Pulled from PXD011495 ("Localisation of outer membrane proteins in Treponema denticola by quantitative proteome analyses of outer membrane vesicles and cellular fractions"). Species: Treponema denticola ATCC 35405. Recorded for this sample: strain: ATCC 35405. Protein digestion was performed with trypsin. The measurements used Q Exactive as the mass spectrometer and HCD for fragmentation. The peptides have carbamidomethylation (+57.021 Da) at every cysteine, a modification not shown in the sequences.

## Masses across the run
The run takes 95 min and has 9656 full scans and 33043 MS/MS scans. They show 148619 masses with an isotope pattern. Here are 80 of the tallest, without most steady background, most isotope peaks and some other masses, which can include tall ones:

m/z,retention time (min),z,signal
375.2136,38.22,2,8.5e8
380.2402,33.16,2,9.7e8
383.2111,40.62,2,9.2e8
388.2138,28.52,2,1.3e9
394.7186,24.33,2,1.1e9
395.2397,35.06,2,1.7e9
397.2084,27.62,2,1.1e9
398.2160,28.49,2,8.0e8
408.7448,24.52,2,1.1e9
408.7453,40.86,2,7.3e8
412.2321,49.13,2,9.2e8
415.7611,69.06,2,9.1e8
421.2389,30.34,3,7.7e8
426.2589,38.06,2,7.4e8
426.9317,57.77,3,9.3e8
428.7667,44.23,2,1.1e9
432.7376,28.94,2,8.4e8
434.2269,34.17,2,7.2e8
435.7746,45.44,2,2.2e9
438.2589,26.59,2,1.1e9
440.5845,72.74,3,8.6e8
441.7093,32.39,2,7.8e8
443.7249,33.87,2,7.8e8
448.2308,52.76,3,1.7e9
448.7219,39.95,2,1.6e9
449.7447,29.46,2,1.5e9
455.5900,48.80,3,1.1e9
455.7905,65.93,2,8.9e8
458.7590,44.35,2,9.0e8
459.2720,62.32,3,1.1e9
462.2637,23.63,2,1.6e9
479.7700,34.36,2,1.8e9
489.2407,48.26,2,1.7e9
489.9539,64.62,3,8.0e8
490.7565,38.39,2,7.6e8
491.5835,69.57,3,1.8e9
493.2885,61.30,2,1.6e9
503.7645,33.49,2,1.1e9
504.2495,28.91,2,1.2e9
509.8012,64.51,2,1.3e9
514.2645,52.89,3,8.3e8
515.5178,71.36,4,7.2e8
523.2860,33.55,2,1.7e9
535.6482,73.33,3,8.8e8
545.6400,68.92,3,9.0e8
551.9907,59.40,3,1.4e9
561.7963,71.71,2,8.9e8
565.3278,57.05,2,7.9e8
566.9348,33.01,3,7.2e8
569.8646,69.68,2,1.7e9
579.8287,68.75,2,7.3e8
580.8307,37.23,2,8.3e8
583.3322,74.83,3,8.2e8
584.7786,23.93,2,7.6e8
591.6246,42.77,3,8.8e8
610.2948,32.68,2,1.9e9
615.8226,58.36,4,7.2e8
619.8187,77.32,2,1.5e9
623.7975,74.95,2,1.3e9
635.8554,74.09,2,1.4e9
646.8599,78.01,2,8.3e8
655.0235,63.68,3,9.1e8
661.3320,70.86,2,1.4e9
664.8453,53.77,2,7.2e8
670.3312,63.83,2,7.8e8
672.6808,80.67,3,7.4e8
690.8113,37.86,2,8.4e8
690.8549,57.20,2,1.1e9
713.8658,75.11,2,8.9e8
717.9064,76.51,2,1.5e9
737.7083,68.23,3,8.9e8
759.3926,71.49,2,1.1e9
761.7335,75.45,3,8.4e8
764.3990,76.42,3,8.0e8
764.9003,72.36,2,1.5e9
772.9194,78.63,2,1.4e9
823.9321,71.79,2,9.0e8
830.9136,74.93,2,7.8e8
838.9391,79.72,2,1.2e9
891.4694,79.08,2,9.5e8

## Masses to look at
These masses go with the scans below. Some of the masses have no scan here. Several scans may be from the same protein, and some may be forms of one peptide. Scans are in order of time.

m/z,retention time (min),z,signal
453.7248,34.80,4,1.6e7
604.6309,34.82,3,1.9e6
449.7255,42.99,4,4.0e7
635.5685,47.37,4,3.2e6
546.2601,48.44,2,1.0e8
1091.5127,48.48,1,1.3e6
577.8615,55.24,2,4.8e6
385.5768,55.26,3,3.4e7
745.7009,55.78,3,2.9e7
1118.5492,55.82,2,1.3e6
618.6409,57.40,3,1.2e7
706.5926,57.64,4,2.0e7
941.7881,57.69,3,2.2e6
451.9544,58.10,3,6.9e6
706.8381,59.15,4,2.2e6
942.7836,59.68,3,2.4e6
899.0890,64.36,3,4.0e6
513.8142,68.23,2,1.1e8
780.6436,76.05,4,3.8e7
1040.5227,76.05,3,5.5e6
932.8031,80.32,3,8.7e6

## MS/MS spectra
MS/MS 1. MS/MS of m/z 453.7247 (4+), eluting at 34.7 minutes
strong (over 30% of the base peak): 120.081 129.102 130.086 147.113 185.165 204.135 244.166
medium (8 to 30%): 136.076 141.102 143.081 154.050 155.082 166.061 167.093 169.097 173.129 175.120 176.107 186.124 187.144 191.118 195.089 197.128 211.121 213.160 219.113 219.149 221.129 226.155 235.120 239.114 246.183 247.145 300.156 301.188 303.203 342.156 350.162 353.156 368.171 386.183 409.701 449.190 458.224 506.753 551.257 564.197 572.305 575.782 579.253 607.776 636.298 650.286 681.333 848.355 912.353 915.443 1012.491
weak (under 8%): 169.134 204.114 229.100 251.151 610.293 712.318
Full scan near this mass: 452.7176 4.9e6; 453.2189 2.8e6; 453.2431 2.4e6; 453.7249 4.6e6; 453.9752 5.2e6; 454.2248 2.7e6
Top candidate: IVFTHPAESGHAM[Oxidation]DVGK (90%)
Fragment ions:
y1-H2O	129.102
immonium F	120.081
y1	147.113
a2	185.165
y1-NH3	130.086
y2	204.135
y3	303.203
int FTH	386.183
y12-CH4SO 2+	575.782
int PAESGH	579.253
y6-CH4SO	572.305
y12 2+	607.776
int FTH-H2O	368.171
y2-H2O	186.124
b2	213.160
int SGHA	353.156
y6	636.298

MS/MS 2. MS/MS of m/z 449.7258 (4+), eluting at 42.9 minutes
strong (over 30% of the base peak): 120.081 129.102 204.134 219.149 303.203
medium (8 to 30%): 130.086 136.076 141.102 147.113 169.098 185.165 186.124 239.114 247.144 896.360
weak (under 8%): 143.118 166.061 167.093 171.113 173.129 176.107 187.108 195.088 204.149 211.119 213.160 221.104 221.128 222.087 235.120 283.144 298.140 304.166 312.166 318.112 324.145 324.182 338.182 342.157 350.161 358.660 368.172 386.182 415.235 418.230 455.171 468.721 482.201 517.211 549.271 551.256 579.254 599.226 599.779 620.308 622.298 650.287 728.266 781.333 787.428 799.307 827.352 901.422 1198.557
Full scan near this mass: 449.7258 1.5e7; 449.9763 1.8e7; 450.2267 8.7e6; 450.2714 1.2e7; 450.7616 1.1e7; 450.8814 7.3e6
Against scan 1, the neutral mass is about 16.00 Da lighter. The peaks in common include scan 1's b2, y1, y2 and y3. Moved by the same mass, divided by the ion's charge: scan 1's y6 to 620.308, y12 2+ to 599.779.
Top candidate: IVFTHPAESGHAMDVGK (99%)
Fragment ions:
y2	204.134
int VF-CO	219.149
y1-H2O	129.102
immonium F	120.081
y3	303.203
a2	185.165
y1	147.113
y2-H2O	186.124
y1-NH3	130.086
int VF	247.144
int TH	239.114
int PA-CO	141.102
int PA	169.098
y11 2+	551.256
int FTH	386.182
y2-NH3	187.108
int GH	195.088
int PAESGH	579.254
y6	620.308
int GH-CO	167.093
int HP	235.120
int FTH-H2O	368.172
int AMD	318.112
y12 2+	599.779
y5	549.271
y4	418.230
int TH-CO	211.119
int PAE	298.140
b2	213.160
y9	901.422
y12	1198.557
int TH-H2O	221.104
int HAMD	455.171

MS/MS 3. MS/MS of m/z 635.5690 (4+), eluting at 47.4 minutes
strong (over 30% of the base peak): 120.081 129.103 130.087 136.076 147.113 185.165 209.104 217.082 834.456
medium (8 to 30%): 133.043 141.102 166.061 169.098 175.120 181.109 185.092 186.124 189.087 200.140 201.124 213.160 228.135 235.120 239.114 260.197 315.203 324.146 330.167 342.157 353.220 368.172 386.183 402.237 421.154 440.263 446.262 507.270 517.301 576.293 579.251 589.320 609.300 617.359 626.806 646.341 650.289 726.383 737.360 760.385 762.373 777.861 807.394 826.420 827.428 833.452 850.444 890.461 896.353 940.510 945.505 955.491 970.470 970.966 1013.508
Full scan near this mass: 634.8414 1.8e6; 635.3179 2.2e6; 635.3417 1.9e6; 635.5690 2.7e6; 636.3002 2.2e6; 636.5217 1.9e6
Top candidate: IVFTHPAESGHAMDVGKNEAGEIK with an M+2 precursor (90%)
Fragment ions:
y1-H2O	129.103
a2	185.165
y1	147.113
y1-NH3	130.087
immonium F	120.081
y2	260.197
b2	213.160
y19 2+ iso1	970.966
int FTH	386.183
y9	945.505
y7	760.385
int FTH-H2O	368.172
y19 2+	970.470
y5	517.301
int PAESGH	579.251
y6	646.341
y4	446.262

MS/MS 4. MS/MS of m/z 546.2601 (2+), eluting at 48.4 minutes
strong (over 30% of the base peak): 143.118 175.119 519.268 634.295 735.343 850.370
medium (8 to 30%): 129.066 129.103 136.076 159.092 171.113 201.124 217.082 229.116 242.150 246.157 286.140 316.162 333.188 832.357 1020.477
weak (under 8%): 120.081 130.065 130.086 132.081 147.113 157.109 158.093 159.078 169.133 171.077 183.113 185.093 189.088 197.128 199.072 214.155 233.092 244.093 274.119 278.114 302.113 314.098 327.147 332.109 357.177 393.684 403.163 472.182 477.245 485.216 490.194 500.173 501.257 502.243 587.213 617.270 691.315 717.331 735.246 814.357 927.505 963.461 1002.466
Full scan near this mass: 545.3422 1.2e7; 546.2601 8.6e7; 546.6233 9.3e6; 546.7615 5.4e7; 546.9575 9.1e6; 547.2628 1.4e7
Top candidate: AGLDTDWSAR (99%)
Fragment ions:
y4	519.268
y7	850.370
y6	735.343
y1	175.119
y5	634.295
int GL-CO	143.118
y3	333.188
immonium W	159.092
y7-H2O	832.357
int GL	171.113
b2	129.066
int GLD	286.140
b3	242.150
y9	1020.477
y3-NH3	316.162
int DT	217.082
y2	246.157
y1-NH3	158.093
int DT-H2O	199.072
int DTD-H2O	314.098
int DTD	332.109
y4-NH3	502.243
b4	357.177
int WS	274.119
y8	963.461
int DT-CO	189.088
int SA	159.078
y5-NH3	617.270
int DW	302.113
y4-H2O	501.257
y6-H2O	717.331
int TDWS	490.194
a3	214.155
y9-H2O	1002.466
y1-H2O	157.109
int TDW	403.163

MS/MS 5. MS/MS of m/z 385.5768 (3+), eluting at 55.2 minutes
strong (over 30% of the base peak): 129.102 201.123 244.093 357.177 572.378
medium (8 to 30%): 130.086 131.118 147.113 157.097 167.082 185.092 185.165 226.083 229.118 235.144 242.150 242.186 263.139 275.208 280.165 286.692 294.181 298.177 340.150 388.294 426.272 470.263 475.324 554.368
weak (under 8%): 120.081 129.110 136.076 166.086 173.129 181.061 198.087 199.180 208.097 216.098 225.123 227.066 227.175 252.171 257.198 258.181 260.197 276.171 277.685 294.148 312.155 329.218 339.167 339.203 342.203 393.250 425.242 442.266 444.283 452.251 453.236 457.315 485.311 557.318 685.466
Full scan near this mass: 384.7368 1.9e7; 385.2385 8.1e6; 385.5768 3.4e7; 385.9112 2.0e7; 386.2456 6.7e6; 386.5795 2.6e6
Top candidate: IQDLLPSLKK (98%)
Fragment ions:
y1-H2O	129.102
b3	357.177
y5	572.378
int SL	201.123
int QD	244.093
y2	275.208
b2	242.150
y4	475.324
y1	147.113
int LPS-H2O	280.165
int PS	185.092
int DL	229.118
int LK	242.186
y5 2+	286.692
int PS-H2O	167.082
int LPS	298.177
int PSLK	426.272
y1-NH3	130.086
b3-NH3	340.150
y3	388.294
int PS-CO	157.097
b4	470.263
y5-H2O	554.368
y2-H2O	257.198
b3-H2O	339.167
a4	442.266
b2-NH3	225.123
y6	685.466
int LL-CO	199.180
b4-H2O	452.251
int DLL	342.203
int SLK	329.218
int SL-CO	173.129
y5-H2O 2+	277.685
int QD-CO	216.098
y4-H2O	457.315
b4-NH3	453.236
y2-NH3	258.181
int LL	227.175

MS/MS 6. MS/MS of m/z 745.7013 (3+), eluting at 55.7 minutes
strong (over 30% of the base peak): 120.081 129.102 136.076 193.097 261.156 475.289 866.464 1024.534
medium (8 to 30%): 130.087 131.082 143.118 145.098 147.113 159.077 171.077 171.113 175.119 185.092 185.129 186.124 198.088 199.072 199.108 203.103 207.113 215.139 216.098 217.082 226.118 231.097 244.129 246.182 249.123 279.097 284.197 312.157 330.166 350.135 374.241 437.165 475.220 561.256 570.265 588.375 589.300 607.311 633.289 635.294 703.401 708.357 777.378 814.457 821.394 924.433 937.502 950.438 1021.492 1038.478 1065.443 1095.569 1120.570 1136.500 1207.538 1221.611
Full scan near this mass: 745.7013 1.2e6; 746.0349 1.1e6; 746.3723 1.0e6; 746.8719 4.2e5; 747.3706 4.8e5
Top candidate: KTEFTTSENTASAYDLTLNK with an M+1 precursor (99%)
Fragment ions:
y1-H2O	129.102
immonium Y	136.076
y2	261.156
y9	1024.534
immonium F	120.081
y4	475.289
y7	866.464
y1	147.113
int TE	231.097
y3	374.241
int TT	203.103
y6	703.401
b8	924.433
y5	588.375
int NT	216.098
int NT-H2O	198.088
b9	1038.478
b10-H2O 2+	561.256
int AS	159.077
y2-NH3	244.129
y8	937.502
y1-NH3	130.087
y2 2+	131.082
int AYD	350.135
int DLT	330.166
int DLT-H2O	312.157
int YD	279.097
b5	607.311
b5-H2O	589.300
int LT	215.139
b10 2+	570.265
int TT-H2O	185.092
b6	708.357
int SE-H2O	199.072
int FT	249.123
y10	1095.569
int SAYD	437.165
int SE	217.082
b7-H2O	777.378

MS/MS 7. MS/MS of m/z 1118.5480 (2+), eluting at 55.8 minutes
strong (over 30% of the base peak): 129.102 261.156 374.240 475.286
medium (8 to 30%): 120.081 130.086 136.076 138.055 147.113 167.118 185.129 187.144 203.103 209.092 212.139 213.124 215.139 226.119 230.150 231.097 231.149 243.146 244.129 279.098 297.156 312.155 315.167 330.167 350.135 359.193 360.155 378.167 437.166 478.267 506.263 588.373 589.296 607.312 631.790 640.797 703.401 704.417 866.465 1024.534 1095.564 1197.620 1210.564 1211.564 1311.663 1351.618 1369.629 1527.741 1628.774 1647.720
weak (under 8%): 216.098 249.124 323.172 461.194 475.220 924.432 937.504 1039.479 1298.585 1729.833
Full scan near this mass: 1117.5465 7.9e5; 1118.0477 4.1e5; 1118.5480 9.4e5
Top candidate: KTEFTTSEN[Deamidated]TASAYDLTLNK with an M+1 precursor (90%)
Fragment ions:
y1-H2O	129.102
y2	261.156
y4	475.286
y3	374.240
y5	588.373
immonium Y	136.076
y2-NH3	244.129
y1	147.113
int TE	231.097
y6	703.401
int LT	215.139
int TEF	378.167
y1-NH3	130.086
int LT-CO	187.144
immonium F	120.081
int DLT-H2O	312.155
int SAYD	437.166
b15	1647.720
int YD	279.098
y14	1527.741
y9	1024.534
int AYD	350.135
y7	866.465
int DLT	330.167
b2	230.150
b11	1211.564
b13	1369.629
b4	506.263
b3	359.193
b2-H2O	212.139
y10	1095.564
b5-H2O	589.296
b5	607.312
y15	1628.774
int TT	203.103
y2-H2O	243.146
b13-H2O	1351.618
y12	1311.663
a4	478.267
b2-NH3	213.124
b12-H2O 2+	640.797
int TEF-H2O	360.155
int FT	249.124
y8	937.504
b8	924.432
y16	1729.833
b12	1298.585

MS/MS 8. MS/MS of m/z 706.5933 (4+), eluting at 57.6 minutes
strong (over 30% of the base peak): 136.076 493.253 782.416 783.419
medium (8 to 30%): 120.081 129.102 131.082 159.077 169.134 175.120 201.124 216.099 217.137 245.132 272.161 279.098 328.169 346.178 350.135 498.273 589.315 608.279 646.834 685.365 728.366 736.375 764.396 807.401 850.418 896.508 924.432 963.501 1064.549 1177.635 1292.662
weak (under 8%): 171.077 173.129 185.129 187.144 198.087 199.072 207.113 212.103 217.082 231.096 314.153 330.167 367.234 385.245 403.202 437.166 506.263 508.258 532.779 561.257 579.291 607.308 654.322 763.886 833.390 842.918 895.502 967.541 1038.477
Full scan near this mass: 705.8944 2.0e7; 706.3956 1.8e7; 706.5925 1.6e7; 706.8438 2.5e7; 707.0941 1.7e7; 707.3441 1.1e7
Top candidate: KTEFTTSENTASAYDLTLNKDNGFR (99%)
Fragment ions:
immonium Y	136.076
y4	493.253
y7	850.418
y9	1064.549
y8	963.501
y5	608.279
y10 2+	589.315
y14 2+	807.401
y6	736.375
y12 2+	728.366
y11	1292.662
y10	1177.635
immonium F	120.081
y11 2+	646.834
y1	175.120
b8	924.432
int AYD	350.135
int SAYD	437.166
y9 2+	532.779
y15 2+	842.918
y7-NH3	833.390
b4	506.263
b9	1038.477
b5	607.308
y13 2+	763.886
b10-H2O 2+	561.257
int DLT	330.167

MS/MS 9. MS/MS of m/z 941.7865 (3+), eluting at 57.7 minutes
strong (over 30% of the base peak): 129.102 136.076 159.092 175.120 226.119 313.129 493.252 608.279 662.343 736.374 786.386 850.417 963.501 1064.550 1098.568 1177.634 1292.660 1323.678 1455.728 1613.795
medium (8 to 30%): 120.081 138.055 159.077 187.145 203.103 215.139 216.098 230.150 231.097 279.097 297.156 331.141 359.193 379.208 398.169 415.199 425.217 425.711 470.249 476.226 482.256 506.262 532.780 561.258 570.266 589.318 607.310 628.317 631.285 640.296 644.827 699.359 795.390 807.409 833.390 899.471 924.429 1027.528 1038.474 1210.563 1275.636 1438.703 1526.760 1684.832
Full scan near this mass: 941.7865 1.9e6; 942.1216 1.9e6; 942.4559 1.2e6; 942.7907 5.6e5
Same neutral mass as scan 8, at another charge and at about the same time. The peaks in common include that scan's y6, y7, y8, y9, y9 2+, y10, y10 2+ and y11.
Top candidate: KTEFTTSENTASAYDLTLNKDNGFR (99%)
Fragment ions:
y4	493.252
y9	1064.550
y7	850.417
y11	1292.660
y8	963.501
y10	1177.634
immonium Y	136.076
y12	1455.728
y5	608.279
y14	1613.795
y6	736.374
y1	175.120
y13	1526.760
y12-NH3	1438.703
b10-H2O 2+	561.258
b10 2+	570.266
y10 2+	589.318
y15	1684.832
b8	924.429
b9	1038.474
int TE	231.097
immonium F	120.081
y7-NH3	833.390
b4	506.262
y9 2+	532.780
int YD	279.097
int NT	216.098
b11	1210.563
b2	230.150
y4-NH3	476.226
b12-H2O 2+	640.296
b3	359.193
int TT	203.103
y11-NH3	1275.636
int LT	215.139
y7 2+	425.711
y3	379.208
y8 2+	482.256
b5	607.310
int LT-CO	187.145
int AS	159.077
b7	795.390

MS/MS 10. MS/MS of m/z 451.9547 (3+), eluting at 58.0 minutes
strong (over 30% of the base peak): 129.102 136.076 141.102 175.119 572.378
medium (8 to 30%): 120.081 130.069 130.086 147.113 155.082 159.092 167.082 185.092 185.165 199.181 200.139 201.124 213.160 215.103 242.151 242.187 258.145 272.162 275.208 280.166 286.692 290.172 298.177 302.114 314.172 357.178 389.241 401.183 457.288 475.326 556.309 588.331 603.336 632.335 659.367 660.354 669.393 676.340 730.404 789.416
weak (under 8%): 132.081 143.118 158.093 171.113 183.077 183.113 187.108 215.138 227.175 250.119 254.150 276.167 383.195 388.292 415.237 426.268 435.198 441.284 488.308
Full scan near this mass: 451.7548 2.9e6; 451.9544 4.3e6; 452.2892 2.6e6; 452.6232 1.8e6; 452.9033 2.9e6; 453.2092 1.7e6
Relative to scan 5, the neutral mass is about 199.13 Da heavier. Recurring here: that scan's y1, y2, y3, y4, y5 and y5 2+. Shifted by that mass: scan 5's b2 to 441.284 (b4 here), b3 to 556.309 (b5 here), b4 to 669.393 (b6 here).
Top candidate: AKIQDLLPSLKK (99%)
Fragment ions:
y1-H2O	129.102
y5	572.378
y1	147.113
y8 2+	457.288
b5	556.309
y1-NH3	130.086
int LPS-H2O	280.166
int IQD	357.178
y2	275.208
y4	475.326
b2	200.139
b6	669.393
y5 2+	286.692
int LPS	298.177
b2-NH3	183.113
y3	388.292
b4	441.284

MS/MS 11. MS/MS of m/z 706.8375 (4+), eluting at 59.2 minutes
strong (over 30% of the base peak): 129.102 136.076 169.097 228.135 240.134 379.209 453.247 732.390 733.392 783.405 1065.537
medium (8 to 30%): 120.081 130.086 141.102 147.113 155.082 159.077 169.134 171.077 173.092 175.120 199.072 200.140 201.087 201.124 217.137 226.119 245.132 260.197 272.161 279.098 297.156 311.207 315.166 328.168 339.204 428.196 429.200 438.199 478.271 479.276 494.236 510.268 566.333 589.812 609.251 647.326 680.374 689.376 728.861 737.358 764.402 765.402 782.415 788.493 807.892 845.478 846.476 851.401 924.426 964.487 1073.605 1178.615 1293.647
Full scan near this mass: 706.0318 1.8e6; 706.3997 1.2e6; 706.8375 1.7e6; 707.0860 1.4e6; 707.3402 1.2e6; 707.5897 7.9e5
Compared with scan 8, the neutral mass is about 0.98 Da heavier. Shared peaks include that scan's b8 and y1. Moved by the same mass: scan 8's y4 to 494.236, y6 to 737.358, y7 to 851.401, y8 to 964.487, y9 to 1065.537.
Top candidate: KTEFTTSENTASAYDLTLNKDN[Deamidated]GFR (99%)
Fragment ions:
immonium Y	136.076
y3	379.209
y9	1065.537
y7	851.401
y8	964.487
immonium F	120.081
y1	175.120
y4	494.236
y14 2+	807.892
y11	1293.647
y10 2+	589.812
y12 2+	728.861
y10	1178.615
y6	737.358
y11 2+	647.326
b8	924.426

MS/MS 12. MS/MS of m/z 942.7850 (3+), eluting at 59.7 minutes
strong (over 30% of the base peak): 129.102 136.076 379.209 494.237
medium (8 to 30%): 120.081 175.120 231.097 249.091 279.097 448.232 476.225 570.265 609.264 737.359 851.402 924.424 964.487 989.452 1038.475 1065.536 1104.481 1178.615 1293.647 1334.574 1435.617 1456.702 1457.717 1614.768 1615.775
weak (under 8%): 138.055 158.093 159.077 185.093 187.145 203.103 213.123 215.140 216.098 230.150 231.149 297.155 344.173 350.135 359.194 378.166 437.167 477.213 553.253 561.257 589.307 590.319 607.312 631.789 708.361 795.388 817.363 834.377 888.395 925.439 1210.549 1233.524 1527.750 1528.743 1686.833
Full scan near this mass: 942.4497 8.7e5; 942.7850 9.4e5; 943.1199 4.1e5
Top candidate: KTEFTTSENTASAYDLTLNKDN[Deamidated]GFR with an M+2 precursor (90%)
Fragment ions:
y3	379.209
y4	494.237
immonium Y	136.076
y7	851.402
y9	1065.536
y5	609.264
y1	175.120
y8	964.487
y10	1178.615
y11	1293.647
y12 iso1	1457.717
y14 iso1	1615.775
immonium F	120.081
y12	1456.702
b10 2+	570.265
b8	924.424
y4-H2O	476.225
y6	737.359
int TE	231.097
y14	1614.768
b9	1038.475
int YD	279.097
b10-H2O 2+	561.257
int NT	216.098
y13 iso1	1528.743
y13	1527.750
int TT-H2O	185.093
y7-NH3	834.377
int AYD	350.135
y4-NH3	477.213
b2	230.150
int LT-CO	187.145
int LT	215.140
int AS	159.077
int SAYD	437.167
b5	607.312
int TEF	378.166
y1-NH3	158.093
b2-NH3	213.123
int TT	203.103
b11	1210.549
b3	359.194
b7	795.388
b6	708.361

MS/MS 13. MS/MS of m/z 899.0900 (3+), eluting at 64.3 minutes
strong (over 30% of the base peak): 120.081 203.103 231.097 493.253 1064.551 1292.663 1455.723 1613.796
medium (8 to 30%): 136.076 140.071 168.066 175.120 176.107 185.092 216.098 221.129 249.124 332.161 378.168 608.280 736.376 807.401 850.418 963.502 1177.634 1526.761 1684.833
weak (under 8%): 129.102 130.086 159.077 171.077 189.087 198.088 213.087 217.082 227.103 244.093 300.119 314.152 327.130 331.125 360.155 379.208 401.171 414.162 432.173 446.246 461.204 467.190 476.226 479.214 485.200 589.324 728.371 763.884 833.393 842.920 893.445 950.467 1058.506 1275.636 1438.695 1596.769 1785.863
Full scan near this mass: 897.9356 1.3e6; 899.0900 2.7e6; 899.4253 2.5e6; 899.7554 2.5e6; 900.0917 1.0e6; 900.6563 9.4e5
Compared with scan 9, the neutral mass is about 128.09 Da lighter. Shared peaks include that scan's y9, y10, y10 2+, y11, y12, y13, y14 and y15. Moved by the same mass: scan 9's b3 to 231.097 (b2 here), b4 to 378.168 (b3 here), b5 to 479.214 (b4 here).
Top candidate: TEFTTSENTASAYDLTLNKDNGFR (99%)
Fragment ions:
b2	231.097
a2	203.103
immonium F	120.081
y4	493.253
y14	1613.796
y9	1064.551
y12	1455.723
y11	1292.663
y7	850.418
y10	1177.634
y8	963.502
y5	608.280
int FT	249.124
y13	1526.761
immonium Y	136.076
b3	378.168
int NT	216.098
int FT-CO	221.129
y15	1684.833
y6	736.376
y1	175.120
y14 2+	807.401
b3-H2O	360.155
y16 2+	893.445
y15 2+	842.920
int TS-H2O	171.077
int SE	217.082
int TS	189.087
y10 2+	589.324
y17 2+	950.467
y19 2+	1058.506
int AS	159.077
int SEN	331.125
y12 2+	728.371
int TSEN	432.173
y3	379.208
y7-NH3	833.393
y13 2+	763.884
b4-H2O	461.204
b4	479.214
b2-H2O	213.087
y4-NH3	476.226
y11-NH3	1275.636
y12-NH3	1438.695
int EN	244.093
y14-NH3	1596.769
int NT-H2O	198.088

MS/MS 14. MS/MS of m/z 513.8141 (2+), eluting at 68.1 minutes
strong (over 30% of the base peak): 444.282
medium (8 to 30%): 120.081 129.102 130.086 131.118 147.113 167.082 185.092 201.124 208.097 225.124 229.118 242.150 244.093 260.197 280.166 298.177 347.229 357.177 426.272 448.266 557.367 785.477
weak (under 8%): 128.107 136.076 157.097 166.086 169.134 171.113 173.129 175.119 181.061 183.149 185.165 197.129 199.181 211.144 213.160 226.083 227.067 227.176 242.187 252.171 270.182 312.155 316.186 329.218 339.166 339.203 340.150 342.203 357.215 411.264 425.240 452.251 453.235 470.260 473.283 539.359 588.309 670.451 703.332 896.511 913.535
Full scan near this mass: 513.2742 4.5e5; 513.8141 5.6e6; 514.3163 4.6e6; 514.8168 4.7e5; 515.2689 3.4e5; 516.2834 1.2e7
Against scan 5, the neutral mass is about 128.09 Da lighter. The peaks in common include scan 5's b2, b3, b4 and y1. Shifted by that mass: scan 5's y3 to 260.197 (y2 here), y4 to 347.229 (y3 here), y5 to 444.282 (y4 here), y6 to 557.367 (y5 here).
Top candidate: IQDLLPSLK (99%)
Fragment ions:
y4	444.282
int LPS-H2O	280.166
y1-H2O	129.102
b3	357.177
y2	260.197
y1	147.113
int DL	229.118
y7	785.477
y3	347.229
int SL	201.124
int LPS	298.177
int QD	244.093
y4-H2O	426.272
int PS	185.092
y5	557.367
b2	242.150
int PS-H2O	167.082
b2-NH3	225.124
y1-NH3	130.086
y8-H2O 2+	448.266
int LP-CO	183.149
y6	670.451
int DLL	342.203
y8-NH3	896.511
b3-NH3	340.150
int LL-CO	199.181
int LP	211.144
b4-H2O	452.251
y3-H2O	329.218
b3-H2O	339.166
y8	913.535
y2-H2O	242.187
int PS-CO	157.097
b4-NH3	453.235
y5-H2O 2+	270.182
int SL-CO	173.129
int LL	227.176
b4	470.260
y5-H2O	539.359

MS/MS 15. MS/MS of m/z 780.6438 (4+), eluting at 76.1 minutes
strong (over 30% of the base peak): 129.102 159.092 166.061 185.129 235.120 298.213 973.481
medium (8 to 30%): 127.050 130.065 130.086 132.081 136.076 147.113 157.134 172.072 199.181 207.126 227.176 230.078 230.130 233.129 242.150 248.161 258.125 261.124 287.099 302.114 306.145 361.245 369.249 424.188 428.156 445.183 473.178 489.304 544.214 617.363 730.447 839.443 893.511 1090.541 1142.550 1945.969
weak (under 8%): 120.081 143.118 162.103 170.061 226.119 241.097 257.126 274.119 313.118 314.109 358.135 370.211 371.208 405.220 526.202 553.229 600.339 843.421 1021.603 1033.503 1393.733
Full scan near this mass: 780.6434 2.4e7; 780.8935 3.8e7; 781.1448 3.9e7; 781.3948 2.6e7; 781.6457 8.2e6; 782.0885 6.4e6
Top candidate: GGGDWALIAVPHPYYEGAEDKYIQQITK (99%)
Fragment ions:
immonium W	159.092
int ALI	298.213
y1-H2O	129.102
y16 2+	973.481
b4	287.099
y2	248.161
b3	172.072
immonium Y	136.076
a5	445.183
y1	147.113
y6	730.447
int ALIA	369.249
y7	893.511
y5	617.363
b5	473.178
y18 2+	1090.541
int GGD	230.078
b6	544.214
int PYY	424.188
y3	361.245
y4	489.304
y1-NH3	130.086
y16	1945.969
int PYYE	553.229
int WAL	371.208
y12	1393.733
int IQQ	370.211
y17-NH3 2+	1033.503
y8	1021.603
y5-NH3	600.339
y14 2+	843.421
b6-H2O	526.202

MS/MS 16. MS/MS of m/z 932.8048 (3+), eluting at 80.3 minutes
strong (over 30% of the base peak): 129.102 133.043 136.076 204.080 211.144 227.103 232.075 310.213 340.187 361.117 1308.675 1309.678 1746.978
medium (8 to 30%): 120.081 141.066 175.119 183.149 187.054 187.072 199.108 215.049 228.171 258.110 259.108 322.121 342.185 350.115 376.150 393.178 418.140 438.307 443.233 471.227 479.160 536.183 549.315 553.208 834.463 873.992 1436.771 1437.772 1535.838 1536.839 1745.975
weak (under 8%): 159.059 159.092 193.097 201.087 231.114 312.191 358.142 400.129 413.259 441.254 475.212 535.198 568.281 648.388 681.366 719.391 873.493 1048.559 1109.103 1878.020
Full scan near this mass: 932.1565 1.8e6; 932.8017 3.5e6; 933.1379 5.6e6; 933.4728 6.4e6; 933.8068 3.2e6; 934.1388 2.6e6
Top candidate: CAEGYPEIMPLVKPYDVWVGGLFR (99%)
Fragment ions:
int PE	227.103
int PEI	340.187
a2	204.080
y23-H2O 2+	1309.678
y11	1308.675
b2	232.075
int PL	211.144
y15 iso1	1746.978
b3	361.117
immonium Y	136.076
a1	133.043
int PLV	310.213
y15	1745.975
y12 iso1	1437.772
int PL-CO	183.149
y12	1436.771
b4	418.140
int IMP	342.185
int PE-CO	199.108
int VK	228.171
int PEIM	471.227
immonium F	120.081
y5	549.315
int PYD	376.150
int EG	187.072
y1	175.119
int PLVK	438.307
y7	834.463
y15 2+ iso1	873.992
int AEG	258.110
y13 iso1	1536.839
y13	1535.838
y6	648.388
int MPLV	441.254
b4-H2O	400.129
y15 2+	873.493
int AE	201.087
int PEIMPL	681.366
y9	1048.559
immonium W	159.092
int PEIMP	568.281

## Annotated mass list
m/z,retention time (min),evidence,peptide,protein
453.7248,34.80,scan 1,IVFTHPAESGHAM[Oxidation]DVGK,DUF4198 domain-containing protein (Q73L08)
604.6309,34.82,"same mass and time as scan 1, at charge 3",IVFTHPAESGHAM[Oxidation]DVGK,DUF4198 domain-containing protein (Q73L08)
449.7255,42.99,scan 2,IVFTHPAESGHAMDVGK,DUF4198 domain-containing protein (Q73L08)
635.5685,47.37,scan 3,IVFTHPAESGHAMDVGKNEAGEIK with an M+2 precursor,DUF4198 domain-containing protein (Q73L08)
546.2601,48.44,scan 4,AGLDTDWSAR,DUF4198 domain-containing protein (Q73L08)
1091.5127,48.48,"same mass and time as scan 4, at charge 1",AGLDTDWSAR,DUF4198 domain-containing protein (Q73L08)
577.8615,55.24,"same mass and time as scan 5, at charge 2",IQDLLPSLKK,DUF4198 domain-containing protein (Q73L08)
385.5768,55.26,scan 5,IQDLLPSLKK,DUF4198 domain-containing protein (Q73L08)
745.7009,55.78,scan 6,KTEFTTSENTASAYDLTLNK with an M+1 precursor,DUF4198 domain-containing protein (Q73L08)
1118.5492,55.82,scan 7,KTEFTTSEN[Deamidated]TASAYDLTLNK with an M+1 precursor,DUF4198 domain-containing protein (Q73L08)
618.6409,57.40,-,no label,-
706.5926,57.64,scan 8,KTEFTTSENTASAYDLTLNKDNGFR,DUF4198 domain-containing protein (Q73L08)
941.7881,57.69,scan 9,KTEFTTSENTASAYDLTLNKDNGFR,DUF4198 domain-containing protein (Q73L08)
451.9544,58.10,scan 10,AKIQDLLPSLKK,DUF4198 domain-containing protein (Q73L08)
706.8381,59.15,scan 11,KTEFTTSENTASAYDLTLNKDN[Deamidated]GFR,DUF4198 domain-containing protein (Q73L08)
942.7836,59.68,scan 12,KTEFTTSENTASAYDLTLNKDN[Deamidated]GFR with an M+2 precursor,DUF4198 domain-containing protein (Q73L08)
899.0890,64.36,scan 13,TEFTTSENTASAYDLTLNKDNGFR,DUF4198 domain-containing protein (Q73L08)
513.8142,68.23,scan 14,IQDLLPSLK,DUF4198 domain-containing protein (Q73L08)
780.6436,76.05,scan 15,GGGDWALIAVPHPYYEGAEDKYIQQITK,DUF4198 domain-containing protein (Q73L08)
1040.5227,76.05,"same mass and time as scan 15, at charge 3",GGGDWALIAVPHPYYEGAEDKYIQQITK,DUF4198 domain-containing protein (Q73L08)
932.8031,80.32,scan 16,CAEGYPEIMPLVKPYDVWVGGLFR,DUF4198 domain-containing protein (Q73L08)

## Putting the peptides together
- Scans 1, 2, 3, 4, 5, 6, 7, 8, 9, 10, 11, 12, 13, 14, 15 and 16: 11 peptides of DUF4198 domain-containing protein (TDE_2058, Q73L08). These scans cover residues 41-64, 75-138 and 144-177 of its 272 residues.